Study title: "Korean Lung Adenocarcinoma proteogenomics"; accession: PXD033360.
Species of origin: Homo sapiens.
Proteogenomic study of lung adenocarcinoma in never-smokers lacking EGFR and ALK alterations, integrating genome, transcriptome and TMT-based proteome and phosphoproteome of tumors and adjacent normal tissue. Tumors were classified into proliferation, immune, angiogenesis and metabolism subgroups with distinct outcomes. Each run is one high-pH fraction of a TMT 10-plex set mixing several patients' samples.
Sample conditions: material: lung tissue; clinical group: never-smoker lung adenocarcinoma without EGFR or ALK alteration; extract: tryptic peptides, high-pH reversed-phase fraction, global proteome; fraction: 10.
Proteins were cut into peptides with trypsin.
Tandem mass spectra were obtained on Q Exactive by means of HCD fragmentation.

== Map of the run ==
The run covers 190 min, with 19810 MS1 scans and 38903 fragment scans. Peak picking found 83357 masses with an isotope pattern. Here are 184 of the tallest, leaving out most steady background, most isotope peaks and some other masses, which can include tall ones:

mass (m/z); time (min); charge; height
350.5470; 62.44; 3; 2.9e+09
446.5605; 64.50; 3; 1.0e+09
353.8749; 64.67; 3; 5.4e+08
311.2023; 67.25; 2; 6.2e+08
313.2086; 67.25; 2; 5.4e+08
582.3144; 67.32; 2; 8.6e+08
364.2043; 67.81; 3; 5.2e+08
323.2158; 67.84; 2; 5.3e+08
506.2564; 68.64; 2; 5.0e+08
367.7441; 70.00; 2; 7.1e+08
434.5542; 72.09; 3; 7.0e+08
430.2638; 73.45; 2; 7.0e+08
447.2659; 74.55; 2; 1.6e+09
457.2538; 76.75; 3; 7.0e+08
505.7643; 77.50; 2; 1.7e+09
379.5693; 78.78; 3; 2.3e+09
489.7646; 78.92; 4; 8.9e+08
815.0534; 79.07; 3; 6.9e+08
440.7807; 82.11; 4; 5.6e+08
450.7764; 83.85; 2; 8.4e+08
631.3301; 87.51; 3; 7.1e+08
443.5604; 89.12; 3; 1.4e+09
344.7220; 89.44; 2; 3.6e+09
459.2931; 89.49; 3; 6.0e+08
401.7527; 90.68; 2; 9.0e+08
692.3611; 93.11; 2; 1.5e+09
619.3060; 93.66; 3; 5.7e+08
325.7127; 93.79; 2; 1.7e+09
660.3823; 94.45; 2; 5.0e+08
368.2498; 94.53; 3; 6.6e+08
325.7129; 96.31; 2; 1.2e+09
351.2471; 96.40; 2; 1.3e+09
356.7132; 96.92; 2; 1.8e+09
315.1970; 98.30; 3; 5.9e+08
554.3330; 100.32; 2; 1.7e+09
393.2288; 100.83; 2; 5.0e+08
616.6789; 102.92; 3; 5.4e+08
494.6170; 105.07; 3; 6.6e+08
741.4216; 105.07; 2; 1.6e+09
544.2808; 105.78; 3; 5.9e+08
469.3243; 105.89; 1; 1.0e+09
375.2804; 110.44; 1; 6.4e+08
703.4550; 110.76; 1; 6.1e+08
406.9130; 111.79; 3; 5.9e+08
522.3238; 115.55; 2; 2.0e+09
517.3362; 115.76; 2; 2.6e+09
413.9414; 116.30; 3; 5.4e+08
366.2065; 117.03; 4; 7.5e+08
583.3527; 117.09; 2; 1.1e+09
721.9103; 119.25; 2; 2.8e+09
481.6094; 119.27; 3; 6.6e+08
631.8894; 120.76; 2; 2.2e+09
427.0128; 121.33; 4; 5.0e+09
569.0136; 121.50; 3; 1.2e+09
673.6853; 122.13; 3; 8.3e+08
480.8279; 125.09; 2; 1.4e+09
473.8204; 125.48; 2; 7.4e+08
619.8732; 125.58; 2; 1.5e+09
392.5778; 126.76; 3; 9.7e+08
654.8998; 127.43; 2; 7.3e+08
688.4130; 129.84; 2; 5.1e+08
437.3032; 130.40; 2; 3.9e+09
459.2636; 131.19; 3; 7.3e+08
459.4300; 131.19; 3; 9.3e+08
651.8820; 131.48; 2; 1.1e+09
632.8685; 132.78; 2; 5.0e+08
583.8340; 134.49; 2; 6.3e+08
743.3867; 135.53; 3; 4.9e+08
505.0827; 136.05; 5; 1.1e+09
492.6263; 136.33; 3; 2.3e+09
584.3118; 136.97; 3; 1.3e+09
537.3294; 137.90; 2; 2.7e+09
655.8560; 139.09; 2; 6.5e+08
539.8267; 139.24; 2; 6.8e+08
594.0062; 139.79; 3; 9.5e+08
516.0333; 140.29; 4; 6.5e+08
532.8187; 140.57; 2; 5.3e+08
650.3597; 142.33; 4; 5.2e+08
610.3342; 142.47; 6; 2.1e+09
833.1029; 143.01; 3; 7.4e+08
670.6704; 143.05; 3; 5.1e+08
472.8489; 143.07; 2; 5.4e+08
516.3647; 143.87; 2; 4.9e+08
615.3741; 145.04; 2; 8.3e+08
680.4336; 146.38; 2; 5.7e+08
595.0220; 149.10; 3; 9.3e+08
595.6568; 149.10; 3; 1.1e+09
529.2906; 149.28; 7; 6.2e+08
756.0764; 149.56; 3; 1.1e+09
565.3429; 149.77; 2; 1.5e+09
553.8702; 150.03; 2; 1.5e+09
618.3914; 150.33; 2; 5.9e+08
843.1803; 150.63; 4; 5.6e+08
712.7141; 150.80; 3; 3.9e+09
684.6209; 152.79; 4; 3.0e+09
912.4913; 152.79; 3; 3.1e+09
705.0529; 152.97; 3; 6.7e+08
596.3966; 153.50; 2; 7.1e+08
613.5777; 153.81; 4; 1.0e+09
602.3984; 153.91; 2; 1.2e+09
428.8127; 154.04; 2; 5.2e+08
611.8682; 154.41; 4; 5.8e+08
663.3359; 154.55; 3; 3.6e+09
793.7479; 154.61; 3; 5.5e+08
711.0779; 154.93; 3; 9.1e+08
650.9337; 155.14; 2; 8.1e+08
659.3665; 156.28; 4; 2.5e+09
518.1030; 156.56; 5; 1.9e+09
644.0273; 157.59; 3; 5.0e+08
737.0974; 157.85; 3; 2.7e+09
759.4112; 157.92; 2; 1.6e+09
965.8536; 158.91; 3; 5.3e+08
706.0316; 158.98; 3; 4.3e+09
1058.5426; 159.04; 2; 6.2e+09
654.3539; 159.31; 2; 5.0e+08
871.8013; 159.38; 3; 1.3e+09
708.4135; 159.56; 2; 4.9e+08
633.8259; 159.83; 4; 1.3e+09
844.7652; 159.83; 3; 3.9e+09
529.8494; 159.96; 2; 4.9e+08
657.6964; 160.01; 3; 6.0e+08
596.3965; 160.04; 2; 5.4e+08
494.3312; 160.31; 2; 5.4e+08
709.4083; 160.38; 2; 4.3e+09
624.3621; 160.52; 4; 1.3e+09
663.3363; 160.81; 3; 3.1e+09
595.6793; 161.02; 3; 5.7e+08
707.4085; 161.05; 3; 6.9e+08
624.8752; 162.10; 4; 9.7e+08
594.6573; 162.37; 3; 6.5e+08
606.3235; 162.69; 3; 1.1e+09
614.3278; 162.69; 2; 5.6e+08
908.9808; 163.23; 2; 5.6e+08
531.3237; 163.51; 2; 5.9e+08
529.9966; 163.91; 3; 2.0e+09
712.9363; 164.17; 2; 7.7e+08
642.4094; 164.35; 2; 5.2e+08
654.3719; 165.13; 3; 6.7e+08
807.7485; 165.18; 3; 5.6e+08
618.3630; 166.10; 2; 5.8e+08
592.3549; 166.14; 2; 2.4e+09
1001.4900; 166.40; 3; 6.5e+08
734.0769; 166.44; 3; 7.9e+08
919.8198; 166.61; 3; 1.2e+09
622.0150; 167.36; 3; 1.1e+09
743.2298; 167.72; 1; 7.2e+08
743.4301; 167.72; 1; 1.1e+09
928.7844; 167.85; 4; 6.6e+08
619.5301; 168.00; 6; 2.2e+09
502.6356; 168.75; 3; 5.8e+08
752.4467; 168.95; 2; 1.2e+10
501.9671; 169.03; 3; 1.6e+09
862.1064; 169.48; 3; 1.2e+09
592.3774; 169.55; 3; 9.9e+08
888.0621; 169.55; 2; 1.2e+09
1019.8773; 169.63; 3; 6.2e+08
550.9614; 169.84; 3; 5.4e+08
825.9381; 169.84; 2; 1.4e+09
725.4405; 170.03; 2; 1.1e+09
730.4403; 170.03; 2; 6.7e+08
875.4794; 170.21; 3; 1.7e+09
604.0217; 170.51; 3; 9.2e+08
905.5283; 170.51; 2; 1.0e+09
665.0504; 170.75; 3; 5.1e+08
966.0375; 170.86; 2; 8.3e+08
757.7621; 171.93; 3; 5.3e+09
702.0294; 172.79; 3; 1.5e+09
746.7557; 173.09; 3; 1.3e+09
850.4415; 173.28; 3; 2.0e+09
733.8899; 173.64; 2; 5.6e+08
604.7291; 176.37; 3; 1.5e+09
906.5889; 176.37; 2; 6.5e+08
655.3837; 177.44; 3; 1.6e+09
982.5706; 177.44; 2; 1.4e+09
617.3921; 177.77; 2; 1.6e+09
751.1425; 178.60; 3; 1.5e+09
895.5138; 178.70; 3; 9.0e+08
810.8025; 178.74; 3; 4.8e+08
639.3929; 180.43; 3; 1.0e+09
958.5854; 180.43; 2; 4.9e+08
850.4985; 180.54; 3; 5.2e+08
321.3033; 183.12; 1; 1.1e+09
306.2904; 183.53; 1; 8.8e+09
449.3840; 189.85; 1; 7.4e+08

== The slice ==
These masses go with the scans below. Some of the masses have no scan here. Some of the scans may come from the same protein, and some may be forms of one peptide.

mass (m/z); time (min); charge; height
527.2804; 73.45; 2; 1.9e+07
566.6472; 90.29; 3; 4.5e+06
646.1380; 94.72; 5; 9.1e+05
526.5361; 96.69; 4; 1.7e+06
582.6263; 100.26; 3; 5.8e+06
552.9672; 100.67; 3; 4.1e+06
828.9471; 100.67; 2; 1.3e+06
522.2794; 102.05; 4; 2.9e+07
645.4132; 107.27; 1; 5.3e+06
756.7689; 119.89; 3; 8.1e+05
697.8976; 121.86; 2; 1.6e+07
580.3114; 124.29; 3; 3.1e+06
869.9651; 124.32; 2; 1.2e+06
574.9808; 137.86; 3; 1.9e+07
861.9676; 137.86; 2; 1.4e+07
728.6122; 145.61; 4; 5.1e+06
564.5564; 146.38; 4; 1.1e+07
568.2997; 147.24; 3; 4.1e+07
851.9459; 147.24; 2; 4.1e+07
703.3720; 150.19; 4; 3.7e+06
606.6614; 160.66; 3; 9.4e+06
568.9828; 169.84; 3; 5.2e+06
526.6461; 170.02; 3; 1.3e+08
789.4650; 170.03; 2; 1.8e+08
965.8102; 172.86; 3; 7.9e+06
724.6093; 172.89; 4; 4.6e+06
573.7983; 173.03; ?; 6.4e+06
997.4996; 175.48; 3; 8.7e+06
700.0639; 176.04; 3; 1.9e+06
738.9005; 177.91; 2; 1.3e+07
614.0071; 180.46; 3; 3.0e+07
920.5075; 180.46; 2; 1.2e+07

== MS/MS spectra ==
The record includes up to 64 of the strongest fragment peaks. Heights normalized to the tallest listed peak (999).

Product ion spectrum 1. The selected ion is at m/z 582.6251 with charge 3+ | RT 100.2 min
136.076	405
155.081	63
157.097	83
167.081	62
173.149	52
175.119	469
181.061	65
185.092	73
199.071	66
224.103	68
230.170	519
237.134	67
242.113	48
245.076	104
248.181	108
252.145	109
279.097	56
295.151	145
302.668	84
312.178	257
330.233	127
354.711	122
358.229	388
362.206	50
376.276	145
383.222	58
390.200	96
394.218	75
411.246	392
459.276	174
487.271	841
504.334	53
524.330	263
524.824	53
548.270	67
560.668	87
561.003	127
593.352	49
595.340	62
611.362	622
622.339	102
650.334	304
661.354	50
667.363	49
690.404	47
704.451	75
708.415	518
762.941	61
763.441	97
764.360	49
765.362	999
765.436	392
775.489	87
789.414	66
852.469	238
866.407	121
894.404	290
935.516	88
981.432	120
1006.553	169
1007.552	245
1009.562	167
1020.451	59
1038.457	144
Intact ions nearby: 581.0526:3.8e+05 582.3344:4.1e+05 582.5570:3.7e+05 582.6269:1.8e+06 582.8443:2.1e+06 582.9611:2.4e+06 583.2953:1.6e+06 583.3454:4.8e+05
Best hit: [TMT6plex]-QEYDESGPSIVHR
Conf.: 99%
Other possibilities: none
Fragment assignments: immonium Y (136.076); int GP (155.081); int PS-28 (157.097); int PS-18 (167.081); y_1 (175.119); int PS (185.092); int SGP-18 (224.103); whole tag (230.170); int VH (237.134); int SGP (242.113); int DE (245.076); int YD (279.097); y_2-17 (295.151); y_2 (312.178); a_1 (330.233); y_6(2+) (354.711); b_1 (358.229); y_7(2+) (383.222); y_3-17 (394.218); y_3 (411.246); a_2 (459.276); b_2 (487.271); y_4 (524.330); y_5-18 (593.352); y_5 (611.362); a_3 (622.339); b_3 (650.334); y_6-18 (690.404); y_6 (708.415); b_4 (765.362); y_7 (765.436); y_8 (852.469); a_5 (866.407); b_5 (894.404); b_6 (981.432); b_7-18 (1020.451); b_7 (1038.457)

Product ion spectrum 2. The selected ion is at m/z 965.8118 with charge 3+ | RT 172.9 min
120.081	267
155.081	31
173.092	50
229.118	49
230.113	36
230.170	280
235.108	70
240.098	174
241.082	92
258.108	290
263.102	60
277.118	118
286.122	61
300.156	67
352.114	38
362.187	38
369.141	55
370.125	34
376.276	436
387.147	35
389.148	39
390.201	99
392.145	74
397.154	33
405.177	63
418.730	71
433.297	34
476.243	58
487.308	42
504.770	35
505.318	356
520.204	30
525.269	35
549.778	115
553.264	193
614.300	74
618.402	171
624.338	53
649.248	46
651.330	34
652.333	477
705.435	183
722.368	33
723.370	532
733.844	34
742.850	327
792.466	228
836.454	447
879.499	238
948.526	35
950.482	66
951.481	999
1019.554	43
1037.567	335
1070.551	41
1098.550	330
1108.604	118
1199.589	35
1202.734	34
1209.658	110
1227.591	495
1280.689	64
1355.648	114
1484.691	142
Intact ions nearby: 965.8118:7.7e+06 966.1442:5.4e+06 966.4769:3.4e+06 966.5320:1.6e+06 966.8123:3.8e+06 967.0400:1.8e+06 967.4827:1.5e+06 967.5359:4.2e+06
Best hit: [TMT6plex]-C[Carbamidomethyl]YVALDFEQEMATAASSSSLEK[TMT6plex]
Conf.: 99%
Other possibilities: none
Fragment assignments: immonium F (120.081); int AT-18 (155.081); int AT (173.092); int LD (229.118); int AAS (230.113); whole tag (230.170); int DF-28 (235.108); int EQ-18 (240.098); int EQ (258.108); int DF (263.102); int FE (277.118); int ALD (300.156); y_1 (376.276); int QEM (389.148); b_1 (390.201); int DFE (392.145); int FEQ (405.177); y_2-18 (487.308); y_2 (505.318); int DFEQ (520.204); a_2 (525.269); b_2 (553.264); y_3 (618.402); a_3 (624.338); b_3 (652.333); y_4 (705.435); b_4 (723.370); y_5 (792.466); b_5 (836.454); y_6 (879.499); y_7-18 (948.526); b_6 (951.481); y_8-18 (1019.554); y_8 (1037.567); a_7 (1070.551); b_7 (1098.550); y_9 (1108.604); a_8 (1199.589); y_10 (1209.658); b_8 (1227.591); y_11 (1280.689); b_9 (1355.648); b_10 (1484.691)

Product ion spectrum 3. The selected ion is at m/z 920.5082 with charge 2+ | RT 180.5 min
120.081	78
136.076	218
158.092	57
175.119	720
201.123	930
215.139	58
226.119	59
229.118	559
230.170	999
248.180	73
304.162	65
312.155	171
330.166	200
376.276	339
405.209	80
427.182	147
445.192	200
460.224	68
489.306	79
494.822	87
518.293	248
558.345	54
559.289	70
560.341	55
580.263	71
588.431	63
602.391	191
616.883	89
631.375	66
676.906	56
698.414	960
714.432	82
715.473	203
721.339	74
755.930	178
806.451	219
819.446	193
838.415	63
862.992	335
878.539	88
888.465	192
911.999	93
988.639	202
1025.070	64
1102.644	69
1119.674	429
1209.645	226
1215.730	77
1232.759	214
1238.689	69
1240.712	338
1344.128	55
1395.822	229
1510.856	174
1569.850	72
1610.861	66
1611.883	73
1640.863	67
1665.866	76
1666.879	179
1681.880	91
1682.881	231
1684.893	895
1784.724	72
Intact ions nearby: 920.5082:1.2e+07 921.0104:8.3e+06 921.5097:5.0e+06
Best hit: DLTDYLMK[TMT6plex]ILTER
Conf.: 99%
Other possibilities: none
Fragment assignments: immonium Y (136.076); y_1-17 (158.092); y_1 (175.119); a_2 (201.123); int LT (215.139); b_2 (229.118); whole tag (230.170); y_2 (304.162); b_3-18 (312.155); b_3 (330.166); y_3 (405.209); b_4-18 (427.182); b_4 (445.192); int MK[TMT6plex] (489.306); y_6(2+) (494.822); y_4 (518.293); y_7(2+) (560.341); int LMK[TMT6plex] (602.391); y_8(2+) (616.883); y_5 (631.375); y_9(2+) (698.414); int LMK[TMT6plex]I (715.473); b_6 (721.339); y_10(2+) (755.930); y_11(2+) (806.451); y_12(2+) (862.992); precursor-17(2+) (911.999); y_6 (988.639); y_7-17 (1102.644); y_7 (1119.674); b_8 (1209.645); y_8-17 (1215.730); y_8 (1232.759); y_9 (1395.822); y_10 (1510.856); y_11 (1611.883)

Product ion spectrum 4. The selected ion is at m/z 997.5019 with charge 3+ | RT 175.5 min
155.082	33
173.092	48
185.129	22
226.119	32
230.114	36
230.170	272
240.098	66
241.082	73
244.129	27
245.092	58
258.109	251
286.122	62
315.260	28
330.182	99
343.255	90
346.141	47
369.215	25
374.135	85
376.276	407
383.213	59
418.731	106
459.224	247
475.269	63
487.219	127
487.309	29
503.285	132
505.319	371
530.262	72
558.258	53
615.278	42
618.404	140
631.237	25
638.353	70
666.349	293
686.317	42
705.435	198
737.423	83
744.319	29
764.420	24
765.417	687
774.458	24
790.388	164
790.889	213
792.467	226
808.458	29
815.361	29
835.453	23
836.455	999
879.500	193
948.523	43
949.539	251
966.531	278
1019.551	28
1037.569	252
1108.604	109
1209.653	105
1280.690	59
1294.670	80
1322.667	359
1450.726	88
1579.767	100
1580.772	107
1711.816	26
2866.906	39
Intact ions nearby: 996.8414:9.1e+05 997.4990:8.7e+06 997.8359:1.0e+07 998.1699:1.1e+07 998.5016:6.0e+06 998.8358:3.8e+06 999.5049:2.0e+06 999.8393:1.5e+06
Best hit: [TMT6plex]-LC[Carbamidomethyl]YVALD[Dehydrated]FEQEMATAASSSSLEK[TMT6plex]
Conf.: 45%
Other possibilities: [TMT6plex]-LC[Carbamidomethyl]YVALDFE[Dehydrated]QEMATAASSSSLEK[TMT6plex], 40%
Fragment assignments for the first candidate: int AT-18 (155.082); int AT (173.092); int AL (185.129); int ATA-18 (226.119); int AAS (230.114); whole tag (230.170); int EQ-18 (240.098); int ATA (244.129); int D[Dehydrated]F (245.092); int EQ (258.109); a_1 (315.260); b_1 (343.255); int D[Dehydrated]FE (374.135); y_1 (376.276); int LD[Dehydrated]FE (487.219); y_2-18 (487.309); b_2 (503.285); y_2 (505.319); y_3 (618.404); a_3 (638.353); b_3 (666.349); y_4 (705.435); a_4 (737.423); b_4 (765.417); y_5-18 (774.458); y_5 (792.467); a_5 (808.458); b_5 (836.455); y_6 (879.500); y_7-18 (948.523); b_6 (949.539); y_7 (966.531); y_8-18 (1019.551); y_8 (1037.569); y_9 (1108.604); y_10 (1209.653); y_11 (1280.690); a_9 (1294.670); b_9 (1322.667); b_10 (1450.726); b_11 (1579.767); b_11 13C (1580.772)

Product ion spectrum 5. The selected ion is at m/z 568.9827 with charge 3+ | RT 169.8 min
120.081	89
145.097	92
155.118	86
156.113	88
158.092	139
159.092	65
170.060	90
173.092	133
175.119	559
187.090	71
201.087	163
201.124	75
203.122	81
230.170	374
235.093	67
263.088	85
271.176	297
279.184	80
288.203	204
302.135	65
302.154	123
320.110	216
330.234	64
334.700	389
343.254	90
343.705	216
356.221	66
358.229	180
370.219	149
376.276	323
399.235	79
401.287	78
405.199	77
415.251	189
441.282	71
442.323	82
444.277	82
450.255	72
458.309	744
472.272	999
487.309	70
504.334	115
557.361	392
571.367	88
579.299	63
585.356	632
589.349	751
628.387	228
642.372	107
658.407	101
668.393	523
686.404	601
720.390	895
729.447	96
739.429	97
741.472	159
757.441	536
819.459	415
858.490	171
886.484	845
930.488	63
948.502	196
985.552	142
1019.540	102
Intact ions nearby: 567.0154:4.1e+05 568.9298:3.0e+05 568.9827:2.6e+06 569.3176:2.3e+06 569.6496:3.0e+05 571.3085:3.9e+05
Best hit: [TMT6plex]-QGGITAEVMMGILR
Conf.: 99%
Other possibilities: none
Fragment assignments: int TA-28 (145.097); y_1-17 (158.092); int TA (173.092); y_1 (175.119); int AE (201.087); whole tag (230.170); int MM-28 (235.093); int MM (263.088); y_2-17 (271.176); y_2 (288.203); int TAE (302.135); int MGI (302.154); int MMG (320.110); a_1 (330.234); b_1 (358.229); y_3 (401.287); b_2 (415.251); y_4-17 (441.282); a_3 (444.277); y_4 (458.309); b_3 (472.272); a_4 (557.361); b_4 (585.356); y_5 (589.349); a_5 (658.407); b_5-18 (668.393); b_5 (686.404); y_6 (720.390); a_6 (729.447); b_6-18 (739.429); b_6 (757.441); y_7 (819.459); a_7 (858.490); b_7 (886.484); y_8-18 (930.488); y_8 (948.502); b_8 (985.552); y_9 (1019.540)

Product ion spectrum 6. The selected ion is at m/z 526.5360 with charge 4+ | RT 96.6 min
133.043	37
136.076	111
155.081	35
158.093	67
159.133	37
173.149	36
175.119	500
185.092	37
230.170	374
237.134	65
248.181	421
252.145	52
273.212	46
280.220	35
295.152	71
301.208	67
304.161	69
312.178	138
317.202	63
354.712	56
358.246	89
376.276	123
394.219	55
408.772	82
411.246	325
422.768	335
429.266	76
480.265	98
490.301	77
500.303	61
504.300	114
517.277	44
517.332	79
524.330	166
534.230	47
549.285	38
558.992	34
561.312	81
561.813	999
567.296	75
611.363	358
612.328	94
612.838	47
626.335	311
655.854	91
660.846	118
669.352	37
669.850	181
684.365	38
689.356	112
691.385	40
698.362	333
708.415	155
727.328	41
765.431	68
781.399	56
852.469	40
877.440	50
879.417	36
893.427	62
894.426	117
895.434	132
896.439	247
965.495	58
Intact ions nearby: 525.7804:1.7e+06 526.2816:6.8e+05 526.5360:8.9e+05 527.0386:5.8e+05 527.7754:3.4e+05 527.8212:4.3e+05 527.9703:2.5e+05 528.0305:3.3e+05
Compared with scan 1, the neutral mass is about 357.26 Da heavier. Shared peaks include scan 1's y_2, y_3, y_4, y_5, y_6, y_6(2+), y_7 and y_8.
Best hit: [TMT6plex]-K[TMT6plex]QEYDESGPSIVHR
Conf.: 99%
Other possibilities: none
Fragment assignments: immonium Y (136.076); int GP (155.081); y_1-17 (158.093); y_1 (175.119); int PS (185.092); whole tag (230.170); int VH (237.134); y_2-17 (295.152); y_2 (312.178); y_6(2+) (354.712); b_2(2+) (358.246); y_3-17 (394.219); y_3 (411.246); b_3(2+) (422.768); b_4(2+) (504.300); y_4 (524.330); b_5(2+) (561.813); y_5 (611.363); b_6(2+) (626.335); b_7-18(2+) (660.846); b_7(2+) (669.850); b_8-18(2+) (689.356); y_6-17 (691.385); b_8(2+) (698.362); y_6 (708.415); y_7 (765.431); b_10-18(2+) (781.399); y_8 (852.469)

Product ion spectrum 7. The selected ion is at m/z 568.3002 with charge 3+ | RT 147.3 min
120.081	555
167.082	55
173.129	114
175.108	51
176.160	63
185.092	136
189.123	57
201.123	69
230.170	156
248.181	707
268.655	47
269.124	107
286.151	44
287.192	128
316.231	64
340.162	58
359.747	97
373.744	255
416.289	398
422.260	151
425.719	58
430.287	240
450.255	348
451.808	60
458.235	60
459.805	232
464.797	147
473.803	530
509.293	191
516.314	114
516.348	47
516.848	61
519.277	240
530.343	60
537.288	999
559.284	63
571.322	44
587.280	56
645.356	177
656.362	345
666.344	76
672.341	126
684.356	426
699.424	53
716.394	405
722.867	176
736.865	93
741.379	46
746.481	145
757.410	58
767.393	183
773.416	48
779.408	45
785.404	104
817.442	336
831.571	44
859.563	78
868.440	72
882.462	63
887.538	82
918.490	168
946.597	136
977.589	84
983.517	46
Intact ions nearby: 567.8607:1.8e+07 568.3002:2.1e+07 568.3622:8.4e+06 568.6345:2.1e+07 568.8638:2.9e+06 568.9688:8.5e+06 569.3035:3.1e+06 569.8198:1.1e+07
Best hit: [TMT6plex]-GYSFTTTAEREIV
Conf.: 99%
Other possibilities: none
Fragment assignments: immonium F (120.081); whole tag (230.170); int ER (286.151); b_1 (287.192); a_2 (422.260); b_2 (450.255); int TAER (458.235); a_3 (509.293); y_4 (516.314); b_3-18 (519.277); b_3 (537.288); y_5 (645.356); a_4 (656.362); b_4-18 (666.344); b_10(2+) (672.341); b_4 (684.356); y_6 (716.394); b_11(2+) (736.865); a_5 (757.410); b_5-18 (767.393); b_5 (785.404); y_7 (817.442); b_6-18 (868.440); y_8 (918.490)

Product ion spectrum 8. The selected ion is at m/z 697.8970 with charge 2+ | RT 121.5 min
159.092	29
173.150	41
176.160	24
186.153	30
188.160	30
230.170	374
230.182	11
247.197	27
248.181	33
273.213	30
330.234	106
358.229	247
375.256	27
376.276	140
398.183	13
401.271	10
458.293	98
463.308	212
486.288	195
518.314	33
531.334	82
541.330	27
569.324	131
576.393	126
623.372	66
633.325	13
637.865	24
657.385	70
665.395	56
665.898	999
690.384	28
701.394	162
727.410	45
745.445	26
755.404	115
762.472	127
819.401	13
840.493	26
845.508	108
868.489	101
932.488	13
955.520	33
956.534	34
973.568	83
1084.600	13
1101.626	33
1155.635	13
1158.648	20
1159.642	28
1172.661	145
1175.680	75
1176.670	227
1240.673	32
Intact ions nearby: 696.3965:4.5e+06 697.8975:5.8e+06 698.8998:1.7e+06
Best hit: [TMT6plex]-QQM[Oxidation]WISK[TMT6plex]
Conf.: 99%
Other possibilities: none
Fragment assignments: immonium W (159.092); whole tag (230.170); a_1 (330.234); b_1 (358.229); y_1 (376.276); a_2 (458.293); y_2 (463.308); b_2 (486.288); b_3-64 (569.324); y_3 (576.393); b_3 (633.325); precursor-64(2+) (665.898); y_4-17 (745.445); b_4-64 (755.404); y_4 (762.472); b_4 (819.401); y_5-64 (845.508); b_5-64 (868.489); b_5 (932.488); b_6-64 (955.520); y_6-64 (973.568)

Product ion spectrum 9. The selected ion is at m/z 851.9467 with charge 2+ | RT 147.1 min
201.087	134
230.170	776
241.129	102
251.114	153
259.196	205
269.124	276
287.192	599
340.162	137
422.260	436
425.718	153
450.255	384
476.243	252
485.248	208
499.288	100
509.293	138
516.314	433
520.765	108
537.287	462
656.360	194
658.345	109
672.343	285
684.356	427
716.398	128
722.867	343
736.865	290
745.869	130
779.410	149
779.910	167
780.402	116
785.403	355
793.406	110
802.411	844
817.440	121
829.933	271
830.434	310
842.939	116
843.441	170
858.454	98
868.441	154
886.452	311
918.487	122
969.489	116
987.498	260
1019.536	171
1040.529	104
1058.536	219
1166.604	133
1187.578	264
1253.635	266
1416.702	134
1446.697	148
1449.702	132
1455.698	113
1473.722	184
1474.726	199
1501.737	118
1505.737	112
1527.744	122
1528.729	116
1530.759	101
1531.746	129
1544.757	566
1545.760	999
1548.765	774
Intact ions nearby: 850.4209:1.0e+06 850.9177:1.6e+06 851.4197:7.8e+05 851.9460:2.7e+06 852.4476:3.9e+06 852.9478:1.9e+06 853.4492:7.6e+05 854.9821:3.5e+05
The same neutral mass as scan 7, in a different charge state and at about the same time. Shared peaks include that scan's b_4, b_5, b_10(2+), b_11(2+), y_4, y_6, y_7 and y_8.
Best hit: [TMT6plex]-GYSFTTTAEREIV
Conf.: 99%
Other possibilities: none
Fragment assignments: int AE (201.087); whole tag (230.170); a_1 (259.196); b_1 (287.192); a_2 (422.260); b_2 (450.255); y_4-17 (499.288); a_3 (509.293); y_4 (516.314); b_3 (537.287); a_4 (656.360); b_10(2+) (672.343); b_4 (684.356); y_6 (716.398); b_11(2+) (736.865); b_5 (785.403); b_12(2+) (793.406); y_7 (817.440); precursor-18(2+) (842.939); precursor-18(2+) 13C (843.441); a_6 (858.454); b_6-18 (868.441); b_6 (886.452); y_8 (918.487); b_7-18 (969.489); b_7 (987.498); y_9 (1019.536); b_8-18 (1040.529); b_8 (1058.536); y_10 (1166.604); b_9 (1187.578); y_11 (1253.635); y_12 (1416.702); b_11-17 (1455.698)

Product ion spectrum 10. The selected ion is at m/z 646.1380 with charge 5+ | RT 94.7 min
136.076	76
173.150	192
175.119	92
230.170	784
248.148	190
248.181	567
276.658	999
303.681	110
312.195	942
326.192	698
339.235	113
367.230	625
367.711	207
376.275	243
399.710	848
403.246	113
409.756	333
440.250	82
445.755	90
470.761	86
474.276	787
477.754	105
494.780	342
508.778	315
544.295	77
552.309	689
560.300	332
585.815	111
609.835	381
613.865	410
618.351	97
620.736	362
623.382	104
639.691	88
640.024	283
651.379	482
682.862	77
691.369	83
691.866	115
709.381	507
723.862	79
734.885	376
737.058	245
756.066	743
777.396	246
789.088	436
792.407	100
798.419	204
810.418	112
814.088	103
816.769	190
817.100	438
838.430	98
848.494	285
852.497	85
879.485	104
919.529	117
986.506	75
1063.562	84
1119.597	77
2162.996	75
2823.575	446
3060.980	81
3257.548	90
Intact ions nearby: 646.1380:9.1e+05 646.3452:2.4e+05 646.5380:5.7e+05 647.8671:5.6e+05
Best hit: [TMT6plex]-HQGVM[Oxidation]VGM[Oxidation]GQK[TMT6plex]DSYVGDEAQSK[TMT6plex]R
Conf.: 99%
Other possibilities: none
Fragment assignments: immonium Y (136.076); y_1 (175.119); whole tag (230.170); b_2(2+) (248.148); b_3(2+) (276.658); b_4(2+) (326.192); a_1 (339.235); b_1 (367.230); b_5(2+) (399.710); y_5(2+) (409.756); y_6(2+) (474.276); b_7(2+) (477.754); b_3 (552.309); y_8(2+) (560.300); y_9(2+) (609.835); a_4 (623.382); b_4 (651.379); y_10-17(2+) (682.862); y_10(2+) (691.369); y_10(2+) 13C (691.866); y_15(3+) (709.381); y_11(2+) (734.885); y_17(3+) (777.396); y_12(2+) (792.407); b_5 (798.419); y_18(3+) (810.418); y_15(2+) (1063.562); y_8 (1119.597)

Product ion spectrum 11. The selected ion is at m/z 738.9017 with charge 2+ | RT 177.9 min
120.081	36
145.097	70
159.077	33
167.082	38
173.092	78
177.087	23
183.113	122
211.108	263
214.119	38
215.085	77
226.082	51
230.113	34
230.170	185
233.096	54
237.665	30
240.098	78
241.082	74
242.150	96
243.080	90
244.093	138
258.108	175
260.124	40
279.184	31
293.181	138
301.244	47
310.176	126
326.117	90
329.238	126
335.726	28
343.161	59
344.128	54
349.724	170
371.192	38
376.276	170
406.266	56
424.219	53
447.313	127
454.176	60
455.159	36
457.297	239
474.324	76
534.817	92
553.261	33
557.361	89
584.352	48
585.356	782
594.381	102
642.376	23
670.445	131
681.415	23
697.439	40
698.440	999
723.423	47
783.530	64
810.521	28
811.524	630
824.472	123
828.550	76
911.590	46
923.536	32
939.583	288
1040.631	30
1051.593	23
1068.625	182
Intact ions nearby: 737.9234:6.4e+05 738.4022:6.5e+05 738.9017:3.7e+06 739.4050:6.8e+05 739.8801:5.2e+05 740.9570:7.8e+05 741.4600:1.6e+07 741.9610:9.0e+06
Best hit: [TMT6plex]-VQQLLQEMTAS
Conf.: 99%
Other possibilities: none
Fragment assignments: int TA-28 (145.097); y_2-18 (159.077); int TA (173.092); y_2 (177.087); int MT-18 (215.085); int QE-28 (230.113); whole tag (230.170); int MT (233.096); int QE-18 (240.098); int QL (242.150); int QE (258.108); y_3-18 (260.124); a_1 (301.244); b_1 (329.238); int LQE (371.192); b_2 (457.297); a_3 (557.361); b_3 (585.356); a_4 (670.445); b_4-17 (681.415); b_4 (698.440); a_5 (783.530); b_5 (811.524); a_6 (911.590); b_6 (939.583); a_7 (1040.631); b_7-17 (1051.593); b_7 (1068.625)

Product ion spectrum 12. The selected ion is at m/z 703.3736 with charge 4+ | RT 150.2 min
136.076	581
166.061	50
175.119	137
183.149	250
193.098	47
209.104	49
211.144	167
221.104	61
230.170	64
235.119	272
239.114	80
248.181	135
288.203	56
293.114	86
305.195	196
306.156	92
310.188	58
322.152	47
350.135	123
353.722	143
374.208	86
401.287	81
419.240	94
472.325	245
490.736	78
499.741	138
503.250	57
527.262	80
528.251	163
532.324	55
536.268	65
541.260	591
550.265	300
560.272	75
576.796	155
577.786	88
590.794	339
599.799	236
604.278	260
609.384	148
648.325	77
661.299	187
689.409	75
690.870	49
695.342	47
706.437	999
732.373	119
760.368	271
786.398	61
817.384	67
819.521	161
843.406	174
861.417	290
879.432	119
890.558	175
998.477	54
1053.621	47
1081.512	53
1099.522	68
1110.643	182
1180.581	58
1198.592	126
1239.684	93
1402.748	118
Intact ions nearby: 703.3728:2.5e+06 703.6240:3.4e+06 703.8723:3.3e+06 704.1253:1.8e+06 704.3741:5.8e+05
Best hit: [TMT6plex]-DSGDGVTHTVPIYEGYALPHAILR
Conf.: 99%
Other possibilities: none
Fragment assignments: immonium Y (136.076); y_1 (175.119); int PI-28 (183.149); int HA (209.104); int PI (211.144); int TH-18 (221.104); whole tag (230.170); int PH (235.119); int TH (239.114); y_2 (288.203); int YE (293.114); y_5(2+) (305.195); int PHA (306.156); int YEG (350.135); y_6(2+) (353.722); int PIY (374.208); y_3 (401.287); int ALPH (419.240); y_4 (472.325); b_8-18(2+) (490.736); b_8(2+) (499.741); int PIYE (503.250); int PHAIL (532.324); b_9-18(2+) (541.260); b_9(2+) (550.265); int PIYEG (560.272); b_10-18(2+) (590.794); b_10(2+) (599.799); b_4 (604.278); y_5 (609.384); b_11(2+) (648.325); b_5 (661.299); y_6-17 (689.409); y_6 (706.437); a_6 (732.373); b_6 (760.368); b_13(2+) (786.398); y_7 (819.521); b_7-18 (843.406); b_7 (861.417); b_15(2+) (879.432); y_8 (890.558); b_8 (998.477); y_9 (1053.621); b_9-18 (1081.512); b_9 (1099.522); y_10 (1110.643); b_10-18 (1180.581); b_10 (1198.592); y_11 (1239.684); y_12 (1402.748)

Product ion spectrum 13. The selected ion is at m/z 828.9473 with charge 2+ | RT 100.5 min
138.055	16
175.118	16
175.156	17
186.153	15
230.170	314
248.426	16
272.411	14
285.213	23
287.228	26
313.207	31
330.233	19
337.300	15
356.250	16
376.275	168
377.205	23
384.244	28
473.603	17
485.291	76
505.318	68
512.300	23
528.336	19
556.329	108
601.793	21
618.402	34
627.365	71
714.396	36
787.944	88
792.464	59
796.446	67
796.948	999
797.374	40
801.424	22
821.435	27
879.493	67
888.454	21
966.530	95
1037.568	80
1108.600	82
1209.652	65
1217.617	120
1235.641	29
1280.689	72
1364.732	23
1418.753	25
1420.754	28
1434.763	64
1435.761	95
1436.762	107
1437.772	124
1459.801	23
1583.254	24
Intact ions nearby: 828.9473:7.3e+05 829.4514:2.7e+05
Compared with scan 2, the neutral mass is about 1238.53 Da lighter. The peaks in common include that scan's y_2, y_3, y_5, y_6, y_8, y_9, y_10 and y_11.
Best hit: [TMT6plex]-M[Oxidation]ATAASSSSLEK[TMT6plex]
Conf.: 99%
Other possibilities: none
Fragment assignments: whole tag (230.170); y_1 (376.275); b_1 (377.205); b_2-64 (384.244); b_3-64 (485.291); y_2 (505.318); b_4-64 (556.329); y_3 (618.402); b_5-64 (627.365); b_6-64 (714.396); y_5 (792.464); precursor-64(2+) (796.948); b_7-64 (801.424); y_6 (879.493); y_7 (966.530); y_8 (1037.568); y_9 (1108.600); y_10 (1209.652); b_11-64 (1217.617); y_11 (1280.689)

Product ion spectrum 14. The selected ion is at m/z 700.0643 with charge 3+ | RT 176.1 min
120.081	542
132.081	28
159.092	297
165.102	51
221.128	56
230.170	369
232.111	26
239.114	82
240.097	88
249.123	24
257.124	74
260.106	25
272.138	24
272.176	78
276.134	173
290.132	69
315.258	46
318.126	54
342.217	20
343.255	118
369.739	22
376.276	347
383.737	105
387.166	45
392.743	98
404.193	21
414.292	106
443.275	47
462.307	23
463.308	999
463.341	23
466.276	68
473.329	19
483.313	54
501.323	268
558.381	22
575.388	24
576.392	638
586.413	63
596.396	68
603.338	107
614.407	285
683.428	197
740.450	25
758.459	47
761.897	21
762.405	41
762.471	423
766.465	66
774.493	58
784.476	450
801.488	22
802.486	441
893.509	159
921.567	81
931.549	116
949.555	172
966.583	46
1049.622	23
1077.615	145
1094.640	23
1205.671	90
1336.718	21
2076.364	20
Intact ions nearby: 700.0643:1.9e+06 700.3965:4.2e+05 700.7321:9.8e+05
Against scan 8, this peptide measures about 703.39 Da heavier. Shared peaks include scan 8's y_1, y_2, y_3 and y_4. Moved by the same mass: scan 8's b_3 to 1336.718 (b_10 here).
Best hit: [TMT6plex]-LASLSTFQQMWISK[TMT6plex]
Conf.: 99%
Other possibilities: none
Fragment assignments: immonium F (120.081); immonium W (159.092); int TF-28 (221.128); whole tag (230.170); int QM-28 (232.111); int TF (249.123); int QQ (257.124); int QM (260.106); int FQ (276.134); int MW-28 (290.132); a_1 (315.258); int MW (318.126); b_1 (343.255); y_1 (376.276); int FQQ (404.193); b_2 (414.292); y_2 (463.308); a_3 (473.329); b_3-18 (483.313); b_3 (501.323); y_3-18 (558.381); y_3 (576.392); a_4 (586.413); b_4-18 (596.396); b_4 (614.407); b_5-18 (683.428); y_4 (762.471); a_6 (774.493); b_6-18 (784.476); b_6 (802.486); y_5 (893.509); a_7 (921.567); b_7-18 (931.549); b_7 (949.555); a_8 (1049.622); b_8 (1077.615); b_9 (1205.671); b_10 (1336.718)

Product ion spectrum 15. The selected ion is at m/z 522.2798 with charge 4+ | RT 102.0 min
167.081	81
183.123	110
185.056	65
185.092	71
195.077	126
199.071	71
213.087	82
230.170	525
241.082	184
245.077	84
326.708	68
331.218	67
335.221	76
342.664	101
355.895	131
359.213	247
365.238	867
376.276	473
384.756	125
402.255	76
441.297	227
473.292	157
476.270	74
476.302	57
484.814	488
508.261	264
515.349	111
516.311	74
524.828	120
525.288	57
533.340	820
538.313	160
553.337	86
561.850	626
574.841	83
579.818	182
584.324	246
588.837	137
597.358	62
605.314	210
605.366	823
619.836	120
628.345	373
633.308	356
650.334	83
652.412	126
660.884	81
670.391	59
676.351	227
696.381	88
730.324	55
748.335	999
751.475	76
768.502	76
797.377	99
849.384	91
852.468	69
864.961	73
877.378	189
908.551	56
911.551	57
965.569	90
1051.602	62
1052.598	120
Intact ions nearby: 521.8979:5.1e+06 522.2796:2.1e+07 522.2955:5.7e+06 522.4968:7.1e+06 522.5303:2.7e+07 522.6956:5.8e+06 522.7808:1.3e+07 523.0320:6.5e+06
Best hit: [TMT6plex]-Q[Ammonia-loss]EYDESGPSIVHRK[TMT6plex]
Conf.: 70%
Other possibilities: none
Fragment assignments: int PS-18 (167.081); int PS (185.092); whole tag (230.170); int DE (245.077); y_3-17(2+) (326.708); y_3(2+) (335.221); y_7(3+) (355.895); y_1 (376.276); y_4(2+) (384.756); y_5(2+) (441.297); y_6-17(2+) (476.302); y_6(2+) (484.814); y_2-17 (515.349); y_7-17(2+) (524.828); y_7(2+) (533.340); y_8-17(2+) (553.337); y_8(2+) (561.850); a_3 (605.314); y_9(2+) (605.366); b_3 (633.308); y_3-17 (652.412); y_10-18(2+) (660.884); b_4-18 (730.324); b_4 (748.335); y_4-17 (751.475); y_4 (768.502); a_5 (849.384); b_5 (877.378)

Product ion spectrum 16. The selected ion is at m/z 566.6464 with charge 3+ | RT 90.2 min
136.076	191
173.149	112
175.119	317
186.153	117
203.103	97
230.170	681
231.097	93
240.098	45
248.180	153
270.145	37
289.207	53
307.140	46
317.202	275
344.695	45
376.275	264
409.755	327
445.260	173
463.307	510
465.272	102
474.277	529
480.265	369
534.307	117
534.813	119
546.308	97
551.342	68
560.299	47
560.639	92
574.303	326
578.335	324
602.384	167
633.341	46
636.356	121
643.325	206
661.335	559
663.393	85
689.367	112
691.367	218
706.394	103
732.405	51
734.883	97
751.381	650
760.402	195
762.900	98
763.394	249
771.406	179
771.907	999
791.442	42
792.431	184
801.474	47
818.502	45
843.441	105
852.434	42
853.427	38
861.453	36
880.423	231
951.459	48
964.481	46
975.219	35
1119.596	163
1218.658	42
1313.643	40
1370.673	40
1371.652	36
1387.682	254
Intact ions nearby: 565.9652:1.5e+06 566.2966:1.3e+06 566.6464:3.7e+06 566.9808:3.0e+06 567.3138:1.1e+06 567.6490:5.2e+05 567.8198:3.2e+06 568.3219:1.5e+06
Against scan 10, the neutral mass is about 1528.74 Da lighter. The peaks in common include that scan's y_1, y_5(2+), y_6(2+), y_8, y_8(2+) and y_10(2+).
Best hit: [TMT6plex]-SYVGDEAQSK[TMT6plex]R
Conf.: 99%
Other possibilities: none
Fragment assignments: immonium Y (136.076); y_1 (175.119); whole tag (230.170); a_1 (289.207); b_1 (317.202); y_5(2+) (409.755); y_6-18(2+) (465.272); y_6(2+) (474.277); b_2 (480.265); a_3 (551.342); y_8(2+) (560.299); precursor-18(3+) (560.639); y_3-17 (602.384); b_4 (636.356); y_10(2+) (691.367); b_5 (751.381); y_5-17 (801.474); y_5 (818.502); a_6 (852.434); b_6 (880.423); b_7 (951.459); y_8 (1119.596); y_9 (1218.658)

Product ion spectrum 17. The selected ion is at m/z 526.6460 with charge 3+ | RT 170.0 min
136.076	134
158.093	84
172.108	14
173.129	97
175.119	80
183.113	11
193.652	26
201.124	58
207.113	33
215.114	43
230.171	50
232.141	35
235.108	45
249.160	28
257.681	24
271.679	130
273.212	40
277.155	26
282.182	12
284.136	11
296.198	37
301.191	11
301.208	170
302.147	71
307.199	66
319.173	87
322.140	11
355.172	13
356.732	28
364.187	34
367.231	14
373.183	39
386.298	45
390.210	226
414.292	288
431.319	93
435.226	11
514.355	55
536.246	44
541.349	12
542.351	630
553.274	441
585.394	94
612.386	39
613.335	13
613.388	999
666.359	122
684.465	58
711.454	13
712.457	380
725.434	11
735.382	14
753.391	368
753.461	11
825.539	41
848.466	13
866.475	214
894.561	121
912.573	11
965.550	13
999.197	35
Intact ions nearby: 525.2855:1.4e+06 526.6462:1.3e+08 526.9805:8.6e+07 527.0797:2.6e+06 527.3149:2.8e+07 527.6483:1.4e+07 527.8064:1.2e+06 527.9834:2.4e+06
Best hit: [TMT6plex]-AIQAVLSLYASGR
Conf.: 99%
Other possibilities: none
Fragment assignments: immonium Y (136.076); y_1-17 (158.093); int LS-28 (173.129); y_1 (175.119); int LS-18 (183.113); int LS (201.124); int YA-28 (207.113); y_2-17 (215.114); whole tag (230.171); y_2 (232.141); int YA (235.108); int LY-28 (249.160); a_1 (273.212); int LY (277.155); b_1 (301.208); y_3-17 (302.147); y_3 (319.173); int YAS (322.140); int SLY (364.187); y_4-17 (373.183); a_2 (386.298); y_4 (390.210); b_2 (414.292); int SLYA (435.226); a_3 (514.355); y_5-17 (536.246); b_3 (542.351); y_5 (553.274); a_4 (585.394); b_4 (613.388); y_6 (666.359); a_5 (684.465); b_5 (712.457); y_7-18 (735.382); y_7 (753.391); b_6 (825.539); y_8-18 (848.466); y_8 (866.475); b_7-18 (894.561); b_7 (912.573); y_9 (965.550)

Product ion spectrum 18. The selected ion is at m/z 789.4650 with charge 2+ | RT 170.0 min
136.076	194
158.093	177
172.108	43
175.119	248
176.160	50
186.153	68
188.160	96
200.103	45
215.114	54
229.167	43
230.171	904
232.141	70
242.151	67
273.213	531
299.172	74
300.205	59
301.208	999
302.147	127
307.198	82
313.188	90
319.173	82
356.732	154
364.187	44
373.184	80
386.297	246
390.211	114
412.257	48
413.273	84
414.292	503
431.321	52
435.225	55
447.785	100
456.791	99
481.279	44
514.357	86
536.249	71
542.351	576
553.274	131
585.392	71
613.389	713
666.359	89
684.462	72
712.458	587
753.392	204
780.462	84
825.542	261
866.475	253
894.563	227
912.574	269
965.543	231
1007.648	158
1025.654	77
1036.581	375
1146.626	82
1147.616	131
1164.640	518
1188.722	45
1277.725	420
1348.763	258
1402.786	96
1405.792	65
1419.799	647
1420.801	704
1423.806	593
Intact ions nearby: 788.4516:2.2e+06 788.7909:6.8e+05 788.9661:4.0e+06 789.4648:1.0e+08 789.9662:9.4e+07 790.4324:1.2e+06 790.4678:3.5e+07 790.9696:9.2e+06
The same neutral mass as scan 17, at another charge and at about the same time. The peaks in common include scan 17's y_2, y_3, y_4, y_5, y_6, y_7, y_8 and y_9.
Best hit: [TMT6plex]-AIQAVLSLYASGR
Conf.: 99%
Other possibilities: none
Fragment assignments: immonium Y (136.076); y_1-17 (158.093); int QA-28 (172.108); y_1 (175.119); int QA (200.103); y_2-17 (215.114); whole tag (230.171); y_2 (232.141); int IQ (242.151); a_1 (273.213); int QAV (299.172); b_1 (301.208); y_3-17 (302.147); int IQA (313.188); y_3 (319.173); int SLY (364.187); y_4-17 (373.184); a_2 (386.297); y_4 (390.211); int IQAV (412.257); b_2 (414.292); int SLYA (435.225); a_3 (514.357); y_5-17 (536.249); b_3 (542.351); y_5 (553.274); a_4 (585.392); b_4 (613.389); y_6 (666.359); a_5 (684.462); b_5 (712.458); y_7 (753.392); precursor-18(2+) (780.462); b_6 (825.542); y_8 (866.475); b_7-18 (894.563); b_7 (912.574); y_9 (965.543); b_8-18 (1007.648); b_8 (1025.654); y_10 (1036.581); y_11-18 (1146.626); y_11-17 (1147.616); y_11 (1164.640); b_9 (1188.722); y_12 (1277.725)

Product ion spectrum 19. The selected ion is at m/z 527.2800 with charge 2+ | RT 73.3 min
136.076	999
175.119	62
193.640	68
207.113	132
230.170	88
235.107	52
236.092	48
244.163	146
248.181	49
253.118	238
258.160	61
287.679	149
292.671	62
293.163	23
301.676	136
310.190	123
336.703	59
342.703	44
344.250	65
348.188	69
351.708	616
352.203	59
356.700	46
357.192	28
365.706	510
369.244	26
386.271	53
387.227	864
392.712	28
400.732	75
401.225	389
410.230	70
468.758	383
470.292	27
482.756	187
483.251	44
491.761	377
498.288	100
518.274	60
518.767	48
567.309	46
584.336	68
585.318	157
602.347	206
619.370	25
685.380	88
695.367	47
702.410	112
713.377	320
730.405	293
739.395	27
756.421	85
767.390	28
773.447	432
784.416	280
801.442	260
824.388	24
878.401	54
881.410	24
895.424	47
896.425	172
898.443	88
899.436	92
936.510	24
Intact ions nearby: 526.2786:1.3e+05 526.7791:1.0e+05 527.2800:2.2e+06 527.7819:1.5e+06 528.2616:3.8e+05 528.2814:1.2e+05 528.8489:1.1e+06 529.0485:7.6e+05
Best hit: [TMT6plex]-RESQAYA
Conf.: 90%
Other possibilities: none
Fragment assignments: immonium Y (136.076); whole tag (230.170); y_2-18 (235.107); y_2 (253.118); b_4-18(2+) (356.700); b_4-17(2+) (357.192); b_4(2+) (365.706); b_1 (386.271); b_5-17(2+) (392.712); b_5(2+) (401.225); b_6(2+) (482.756); b_2-17 (498.288); precursor-18(2+) (518.274); precursor-17(2+) (518.767); b_3-18 (584.336); b_3-17 (585.318); b_3 (602.347); a_4 (702.410); b_4-17 (713.377); b_4 (730.405); a_5 (773.447); b_5-17 (784.416); b_5 (801.442)

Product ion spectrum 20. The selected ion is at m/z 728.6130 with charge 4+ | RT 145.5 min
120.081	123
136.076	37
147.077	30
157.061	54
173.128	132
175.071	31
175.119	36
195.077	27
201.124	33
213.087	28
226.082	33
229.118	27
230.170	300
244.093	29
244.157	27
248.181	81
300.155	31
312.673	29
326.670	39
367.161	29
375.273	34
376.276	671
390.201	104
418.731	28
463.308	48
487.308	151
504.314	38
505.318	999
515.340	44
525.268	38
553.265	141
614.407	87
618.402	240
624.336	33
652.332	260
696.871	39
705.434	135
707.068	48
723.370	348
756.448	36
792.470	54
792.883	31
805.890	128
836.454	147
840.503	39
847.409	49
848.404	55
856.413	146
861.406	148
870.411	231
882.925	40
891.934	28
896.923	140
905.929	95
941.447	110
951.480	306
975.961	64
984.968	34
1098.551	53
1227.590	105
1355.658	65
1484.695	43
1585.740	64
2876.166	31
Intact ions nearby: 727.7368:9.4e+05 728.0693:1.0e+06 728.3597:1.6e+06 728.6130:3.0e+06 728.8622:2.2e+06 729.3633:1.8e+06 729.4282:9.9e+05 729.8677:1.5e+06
Against scan 2, this peptide measures about 16.01 Da heavier. The peaks in common include scan 2's b_8, b_9, b_10, y_1, y_2, y_3, y_4 and y_5.
Best hit: [TMT6plex]-C[Carbamidomethyl]YVALDFEQEM[Oxidation]ATAASSSSLEK[TMT6plex]
Conf.: 90%
Other possibilities: none
Fragment assignments: immonium F (120.081); immonium Y (136.076); int SS-28 (147.077); int SS-18 (157.061); int SL-28 (173.128); int SS (175.071); int SL (201.124); int LD (229.118); whole tag (230.170); y_2-18(2+) (244.157); int ALD (300.155); y_1 (376.276); b_1 (390.201); y_2-18 (487.308); y_2 (505.318); a_2 (525.268); b_2 (553.265); y_3 (618.402); a_3 (624.336); b_3 (652.332); y_4 (705.434); b_4 (723.370); y_5 (792.470); b_5 (836.454); b_6 (951.480); b_7 (1098.551); b_8 (1227.590); b_9 (1355.658); b_10 (1484.695)

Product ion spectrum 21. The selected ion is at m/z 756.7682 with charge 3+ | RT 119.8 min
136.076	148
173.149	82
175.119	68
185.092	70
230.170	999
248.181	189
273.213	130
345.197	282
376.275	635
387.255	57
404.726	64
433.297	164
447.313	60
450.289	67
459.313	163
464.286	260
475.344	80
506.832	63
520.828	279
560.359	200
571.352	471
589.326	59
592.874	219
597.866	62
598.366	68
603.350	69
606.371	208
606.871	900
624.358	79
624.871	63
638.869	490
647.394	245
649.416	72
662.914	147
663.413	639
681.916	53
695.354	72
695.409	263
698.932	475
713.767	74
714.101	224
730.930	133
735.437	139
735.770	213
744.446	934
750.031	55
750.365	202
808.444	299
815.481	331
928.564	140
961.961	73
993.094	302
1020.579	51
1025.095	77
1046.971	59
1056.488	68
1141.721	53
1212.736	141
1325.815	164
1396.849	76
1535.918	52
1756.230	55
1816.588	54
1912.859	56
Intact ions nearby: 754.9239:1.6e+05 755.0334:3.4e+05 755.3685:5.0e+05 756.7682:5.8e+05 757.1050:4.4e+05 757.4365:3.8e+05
Best hit: [TMT6plex]-M[Oxidation]QK[TMT6plex]EITALAPSTM[Oxidation]K[TMT6plex]
Conf.: 60%
Other possibilities: none
Fragment assignments: whole tag (230.170); y_1 (376.275); y_5(2+) (404.726); y_2-64 (459.313); y_3-64 (560.359); b_6(2+) (603.350); y_3 (624.358); b_7(2+) (638.869); y_4-64 (647.394); b_8(2+) (695.409); b_9(2+) (730.930); precursor-64(3+) (735.437); precursor-64(3+) 13C (735.770); y_5-64 (744.446); y_5 (808.444); y_6-64 (815.481); y_7-64 (928.564); b_7-64 (1212.736); b_8-64 (1325.815); b_9-64 (1396.849)

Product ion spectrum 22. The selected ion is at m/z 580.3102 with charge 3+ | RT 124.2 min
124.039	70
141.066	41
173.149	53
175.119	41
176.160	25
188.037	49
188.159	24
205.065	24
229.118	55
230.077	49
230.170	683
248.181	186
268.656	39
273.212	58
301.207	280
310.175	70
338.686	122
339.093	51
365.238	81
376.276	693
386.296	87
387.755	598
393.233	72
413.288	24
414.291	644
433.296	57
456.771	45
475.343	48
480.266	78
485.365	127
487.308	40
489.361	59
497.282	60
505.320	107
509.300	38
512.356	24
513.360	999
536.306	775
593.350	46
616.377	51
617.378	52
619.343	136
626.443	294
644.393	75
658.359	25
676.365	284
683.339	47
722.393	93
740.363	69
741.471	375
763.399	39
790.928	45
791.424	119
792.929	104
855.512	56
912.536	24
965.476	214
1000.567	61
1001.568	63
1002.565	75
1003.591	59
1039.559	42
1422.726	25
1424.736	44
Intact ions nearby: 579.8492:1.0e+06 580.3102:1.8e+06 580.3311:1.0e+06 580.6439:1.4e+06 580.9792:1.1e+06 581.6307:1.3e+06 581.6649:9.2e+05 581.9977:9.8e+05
Best hit: [TMT6plex]-ALVIDNGSGM[Oxidation]C[Carbamidomethyl]K[TMT6plex]
Conf.: 99%
Other possibilities: none
Fragment assignments: int GM[Oxidation] (205.065); int ID (229.118); int DN (230.077); whole tag (230.170); y_2(2+) (268.656); a_1 (273.212); b_1 (301.207); y_1 (376.276); a_2 (386.296); b_2 (414.291); a_3 (485.365); b_3 (513.360); y_2 (536.306); y_3-64 (619.343); b_4 (626.443); y_4-64 (676.365); y_3 (683.339); y_4 (740.363); b_5 (741.471); y_5-64 (763.399); b_6 (855.512); b_7 (912.536); b_9-17 (1039.559)

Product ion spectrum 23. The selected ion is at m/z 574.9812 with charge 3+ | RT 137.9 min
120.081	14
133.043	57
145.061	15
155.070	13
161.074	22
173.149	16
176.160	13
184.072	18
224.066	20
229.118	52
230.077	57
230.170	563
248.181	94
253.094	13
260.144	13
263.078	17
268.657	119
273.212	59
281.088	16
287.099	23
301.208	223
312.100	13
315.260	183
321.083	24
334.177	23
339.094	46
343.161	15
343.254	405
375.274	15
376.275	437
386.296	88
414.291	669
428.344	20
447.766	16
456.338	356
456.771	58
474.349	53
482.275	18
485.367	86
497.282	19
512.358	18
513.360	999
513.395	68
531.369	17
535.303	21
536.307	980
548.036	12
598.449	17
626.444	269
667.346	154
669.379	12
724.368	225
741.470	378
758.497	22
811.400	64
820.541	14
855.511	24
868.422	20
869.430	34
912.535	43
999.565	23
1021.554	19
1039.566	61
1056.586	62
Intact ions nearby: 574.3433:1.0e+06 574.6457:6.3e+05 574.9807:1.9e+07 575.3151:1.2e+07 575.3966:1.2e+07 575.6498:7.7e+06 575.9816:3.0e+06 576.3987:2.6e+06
Relative to scan 22, the neutral mass is about 15.99 Da lighter. Recurring here: scan 22's b_3, b_4, b_5, b_6, b_7, y_1, y_2 and y_2(2+). Moved by the same mass: that scan's y_3 to 667.346, y_4 to 724.368.
Best hit: [TMT6plex]-ALVIDNGSGMC[Carbamidomethyl]K[TMT6plex]
Conf.: 99%
Other possibilities: none
Fragment assignments: immonium C(cam) (133.043); int GS (145.061); int ID (229.118); int DN (230.077); whole tag (230.170); y_2-17(2+) (260.144); y_2(2+) (268.657); a_1 (273.212); int DNG (287.099); b_1 (301.208); y_3(2+) (334.177); int IDN (343.161); y_1 (376.275); a_2 (386.296); b_2 (414.291); a_3 (485.367); b_3 (513.360); y_2 (536.307); a_4 (598.449); b_4 (626.444); y_3 (667.346); y_4 (724.368); b_5 (741.470); y_5 (811.400); b_6 (855.511); y_6 (868.422); b_7 (912.535); b_8 (999.565); b_9-17 (1039.566); b_9 (1056.586)

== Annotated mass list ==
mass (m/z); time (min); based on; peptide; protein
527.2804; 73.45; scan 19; [TMT6plex]-RESQAYA; SCRN2
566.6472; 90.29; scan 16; [TMT6plex]-SYVGDEAQSK[TMT6plex]R; ACTG1 (or a close relative)
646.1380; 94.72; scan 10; [TMT6plex]-HQGVM[Oxidation]VGM[Oxidation]GQK[TMT6plex]DSYVGDEAQSK[TMT6plex]R; ACTG1 (or a close relative)
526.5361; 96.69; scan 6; [TMT6plex]-K[TMT6plex]QEYDESGPSIVHR; ACTG1 (or a close relative)
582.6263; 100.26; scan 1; [TMT6plex]-QEYDESGPSIVHR; ACTG1 (or a close relative)
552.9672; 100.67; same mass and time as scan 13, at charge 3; [TMT6plex]-M[Oxidation]ATAASSSSLEK[TMT6plex]; ACTG1 (or a close relative)
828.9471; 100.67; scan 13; [TMT6plex]-M[Oxidation]ATAASSSSLEK[TMT6plex]; ACTG1 (or a close relative)
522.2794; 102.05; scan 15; [TMT6plex]-Q[Ammonia-loss]EYDESGPSIVHRK[TMT6plex] (uncertain); ACTG1 (or a close relative), if the peptide is right
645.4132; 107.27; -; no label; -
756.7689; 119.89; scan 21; [TMT6plex]-M[Oxidation]QK[TMT6plex]EITALAPSTM[Oxidation]K[TMT6plex] (uncertain); ACTG1 (or a close relative), if the peptide is right
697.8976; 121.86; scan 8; [TMT6plex]-QQM[Oxidation]WISK[TMT6plex]; ACTG1 (or a close relative)
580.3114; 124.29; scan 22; [TMT6plex]-ALVIDNGSGM[Oxidation]C[Carbamidomethyl]K[TMT6plex]; ACTG1
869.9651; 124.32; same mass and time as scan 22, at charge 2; [TMT6plex]-ALVIDNGSGM[Oxidation]C[Carbamidomethyl]K[TMT6plex]; ACTG1
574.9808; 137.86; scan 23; [TMT6plex]-ALVIDNGSGMC[Carbamidomethyl]K[TMT6plex]; ACTG1
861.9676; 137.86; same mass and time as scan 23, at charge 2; [TMT6plex]-ALVIDNGSGMC[Carbamidomethyl]K[TMT6plex]; ACTG1
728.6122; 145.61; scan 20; [TMT6plex]-C[Carbamidomethyl]YVALDFEQEM[Oxidation]ATAASSSSLEK[TMT6plex]; ACTG1 (or a close relative)
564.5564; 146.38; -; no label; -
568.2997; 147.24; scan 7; [TMT6plex]-GYSFTTTAEREIV; ACTG1 (or a close relative)
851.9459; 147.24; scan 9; [TMT6plex]-GYSFTTTAEREIV; ACTG1 (or a close relative)
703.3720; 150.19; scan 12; [TMT6plex]-DSGDGVTHTVPIYEGYALPHAILR; ACTG1 (or a close relative)
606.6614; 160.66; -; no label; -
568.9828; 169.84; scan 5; [TMT6plex]-QGGITAEVMMGILR; SCRN2
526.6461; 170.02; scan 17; [TMT6plex]-AIQAVLSLYASGR; ACTG1 (or a close relative)
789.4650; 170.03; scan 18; [TMT6plex]-AIQAVLSLYASGR; ACTG1 (or a close relative)
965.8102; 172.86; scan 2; [TMT6plex]-C[Carbamidomethyl]YVALDFEQEMATAASSSSLEK[TMT6plex]; ACTG1 (or a close relative)
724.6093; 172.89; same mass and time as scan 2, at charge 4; [TMT6plex]-C[Carbamidomethyl]YVALDFEQEMATAASSSSLEK[TMT6plex]; ACTG1 (or a close relative)
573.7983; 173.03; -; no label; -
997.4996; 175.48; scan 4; [TMT6plex]-LC[Carbamidomethyl]YVALD[Dehydrated]FEQEMATAASSSSLEK[TMT6plex] (site uncertain); ACTG1 (or a close relative)
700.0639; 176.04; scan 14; [TMT6plex]-LASLSTFQQMWISK[TMT6plex]; ACTG1 (or a close relative)
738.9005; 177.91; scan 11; [TMT6plex]-VQQLLQEMTAS; IRAK4
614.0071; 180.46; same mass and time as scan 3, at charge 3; DLTDYLMK[TMT6plex]ILTER; ACTG1 (or a close relative)
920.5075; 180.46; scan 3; DLTDYLMK[TMT6plex]ILTER; ACTG1 (or a close relative)

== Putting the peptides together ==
- Scans 1, 2, 3, 4, 6, 7, 8, 9, 10, 12, 13, 14, 16, 17, 18, 20, 22 and 23: 14 peptides of Actin, cytoplasmic 2 (ACTG1, P63261). These scans cover residues 7-18, 40-62, 135-147, 154-177, 184-209, 216-238 and 346-372 of its 375 residues. 13 of the peptides could also come from a close relative. Scans 15 and 21 may belong here too.
- Scans 5 and 19: 2 peptides of Secernin-2 (SCRN2, Q96FV2). These scans cover residues 257-270 and 419-425 of its 425 residues.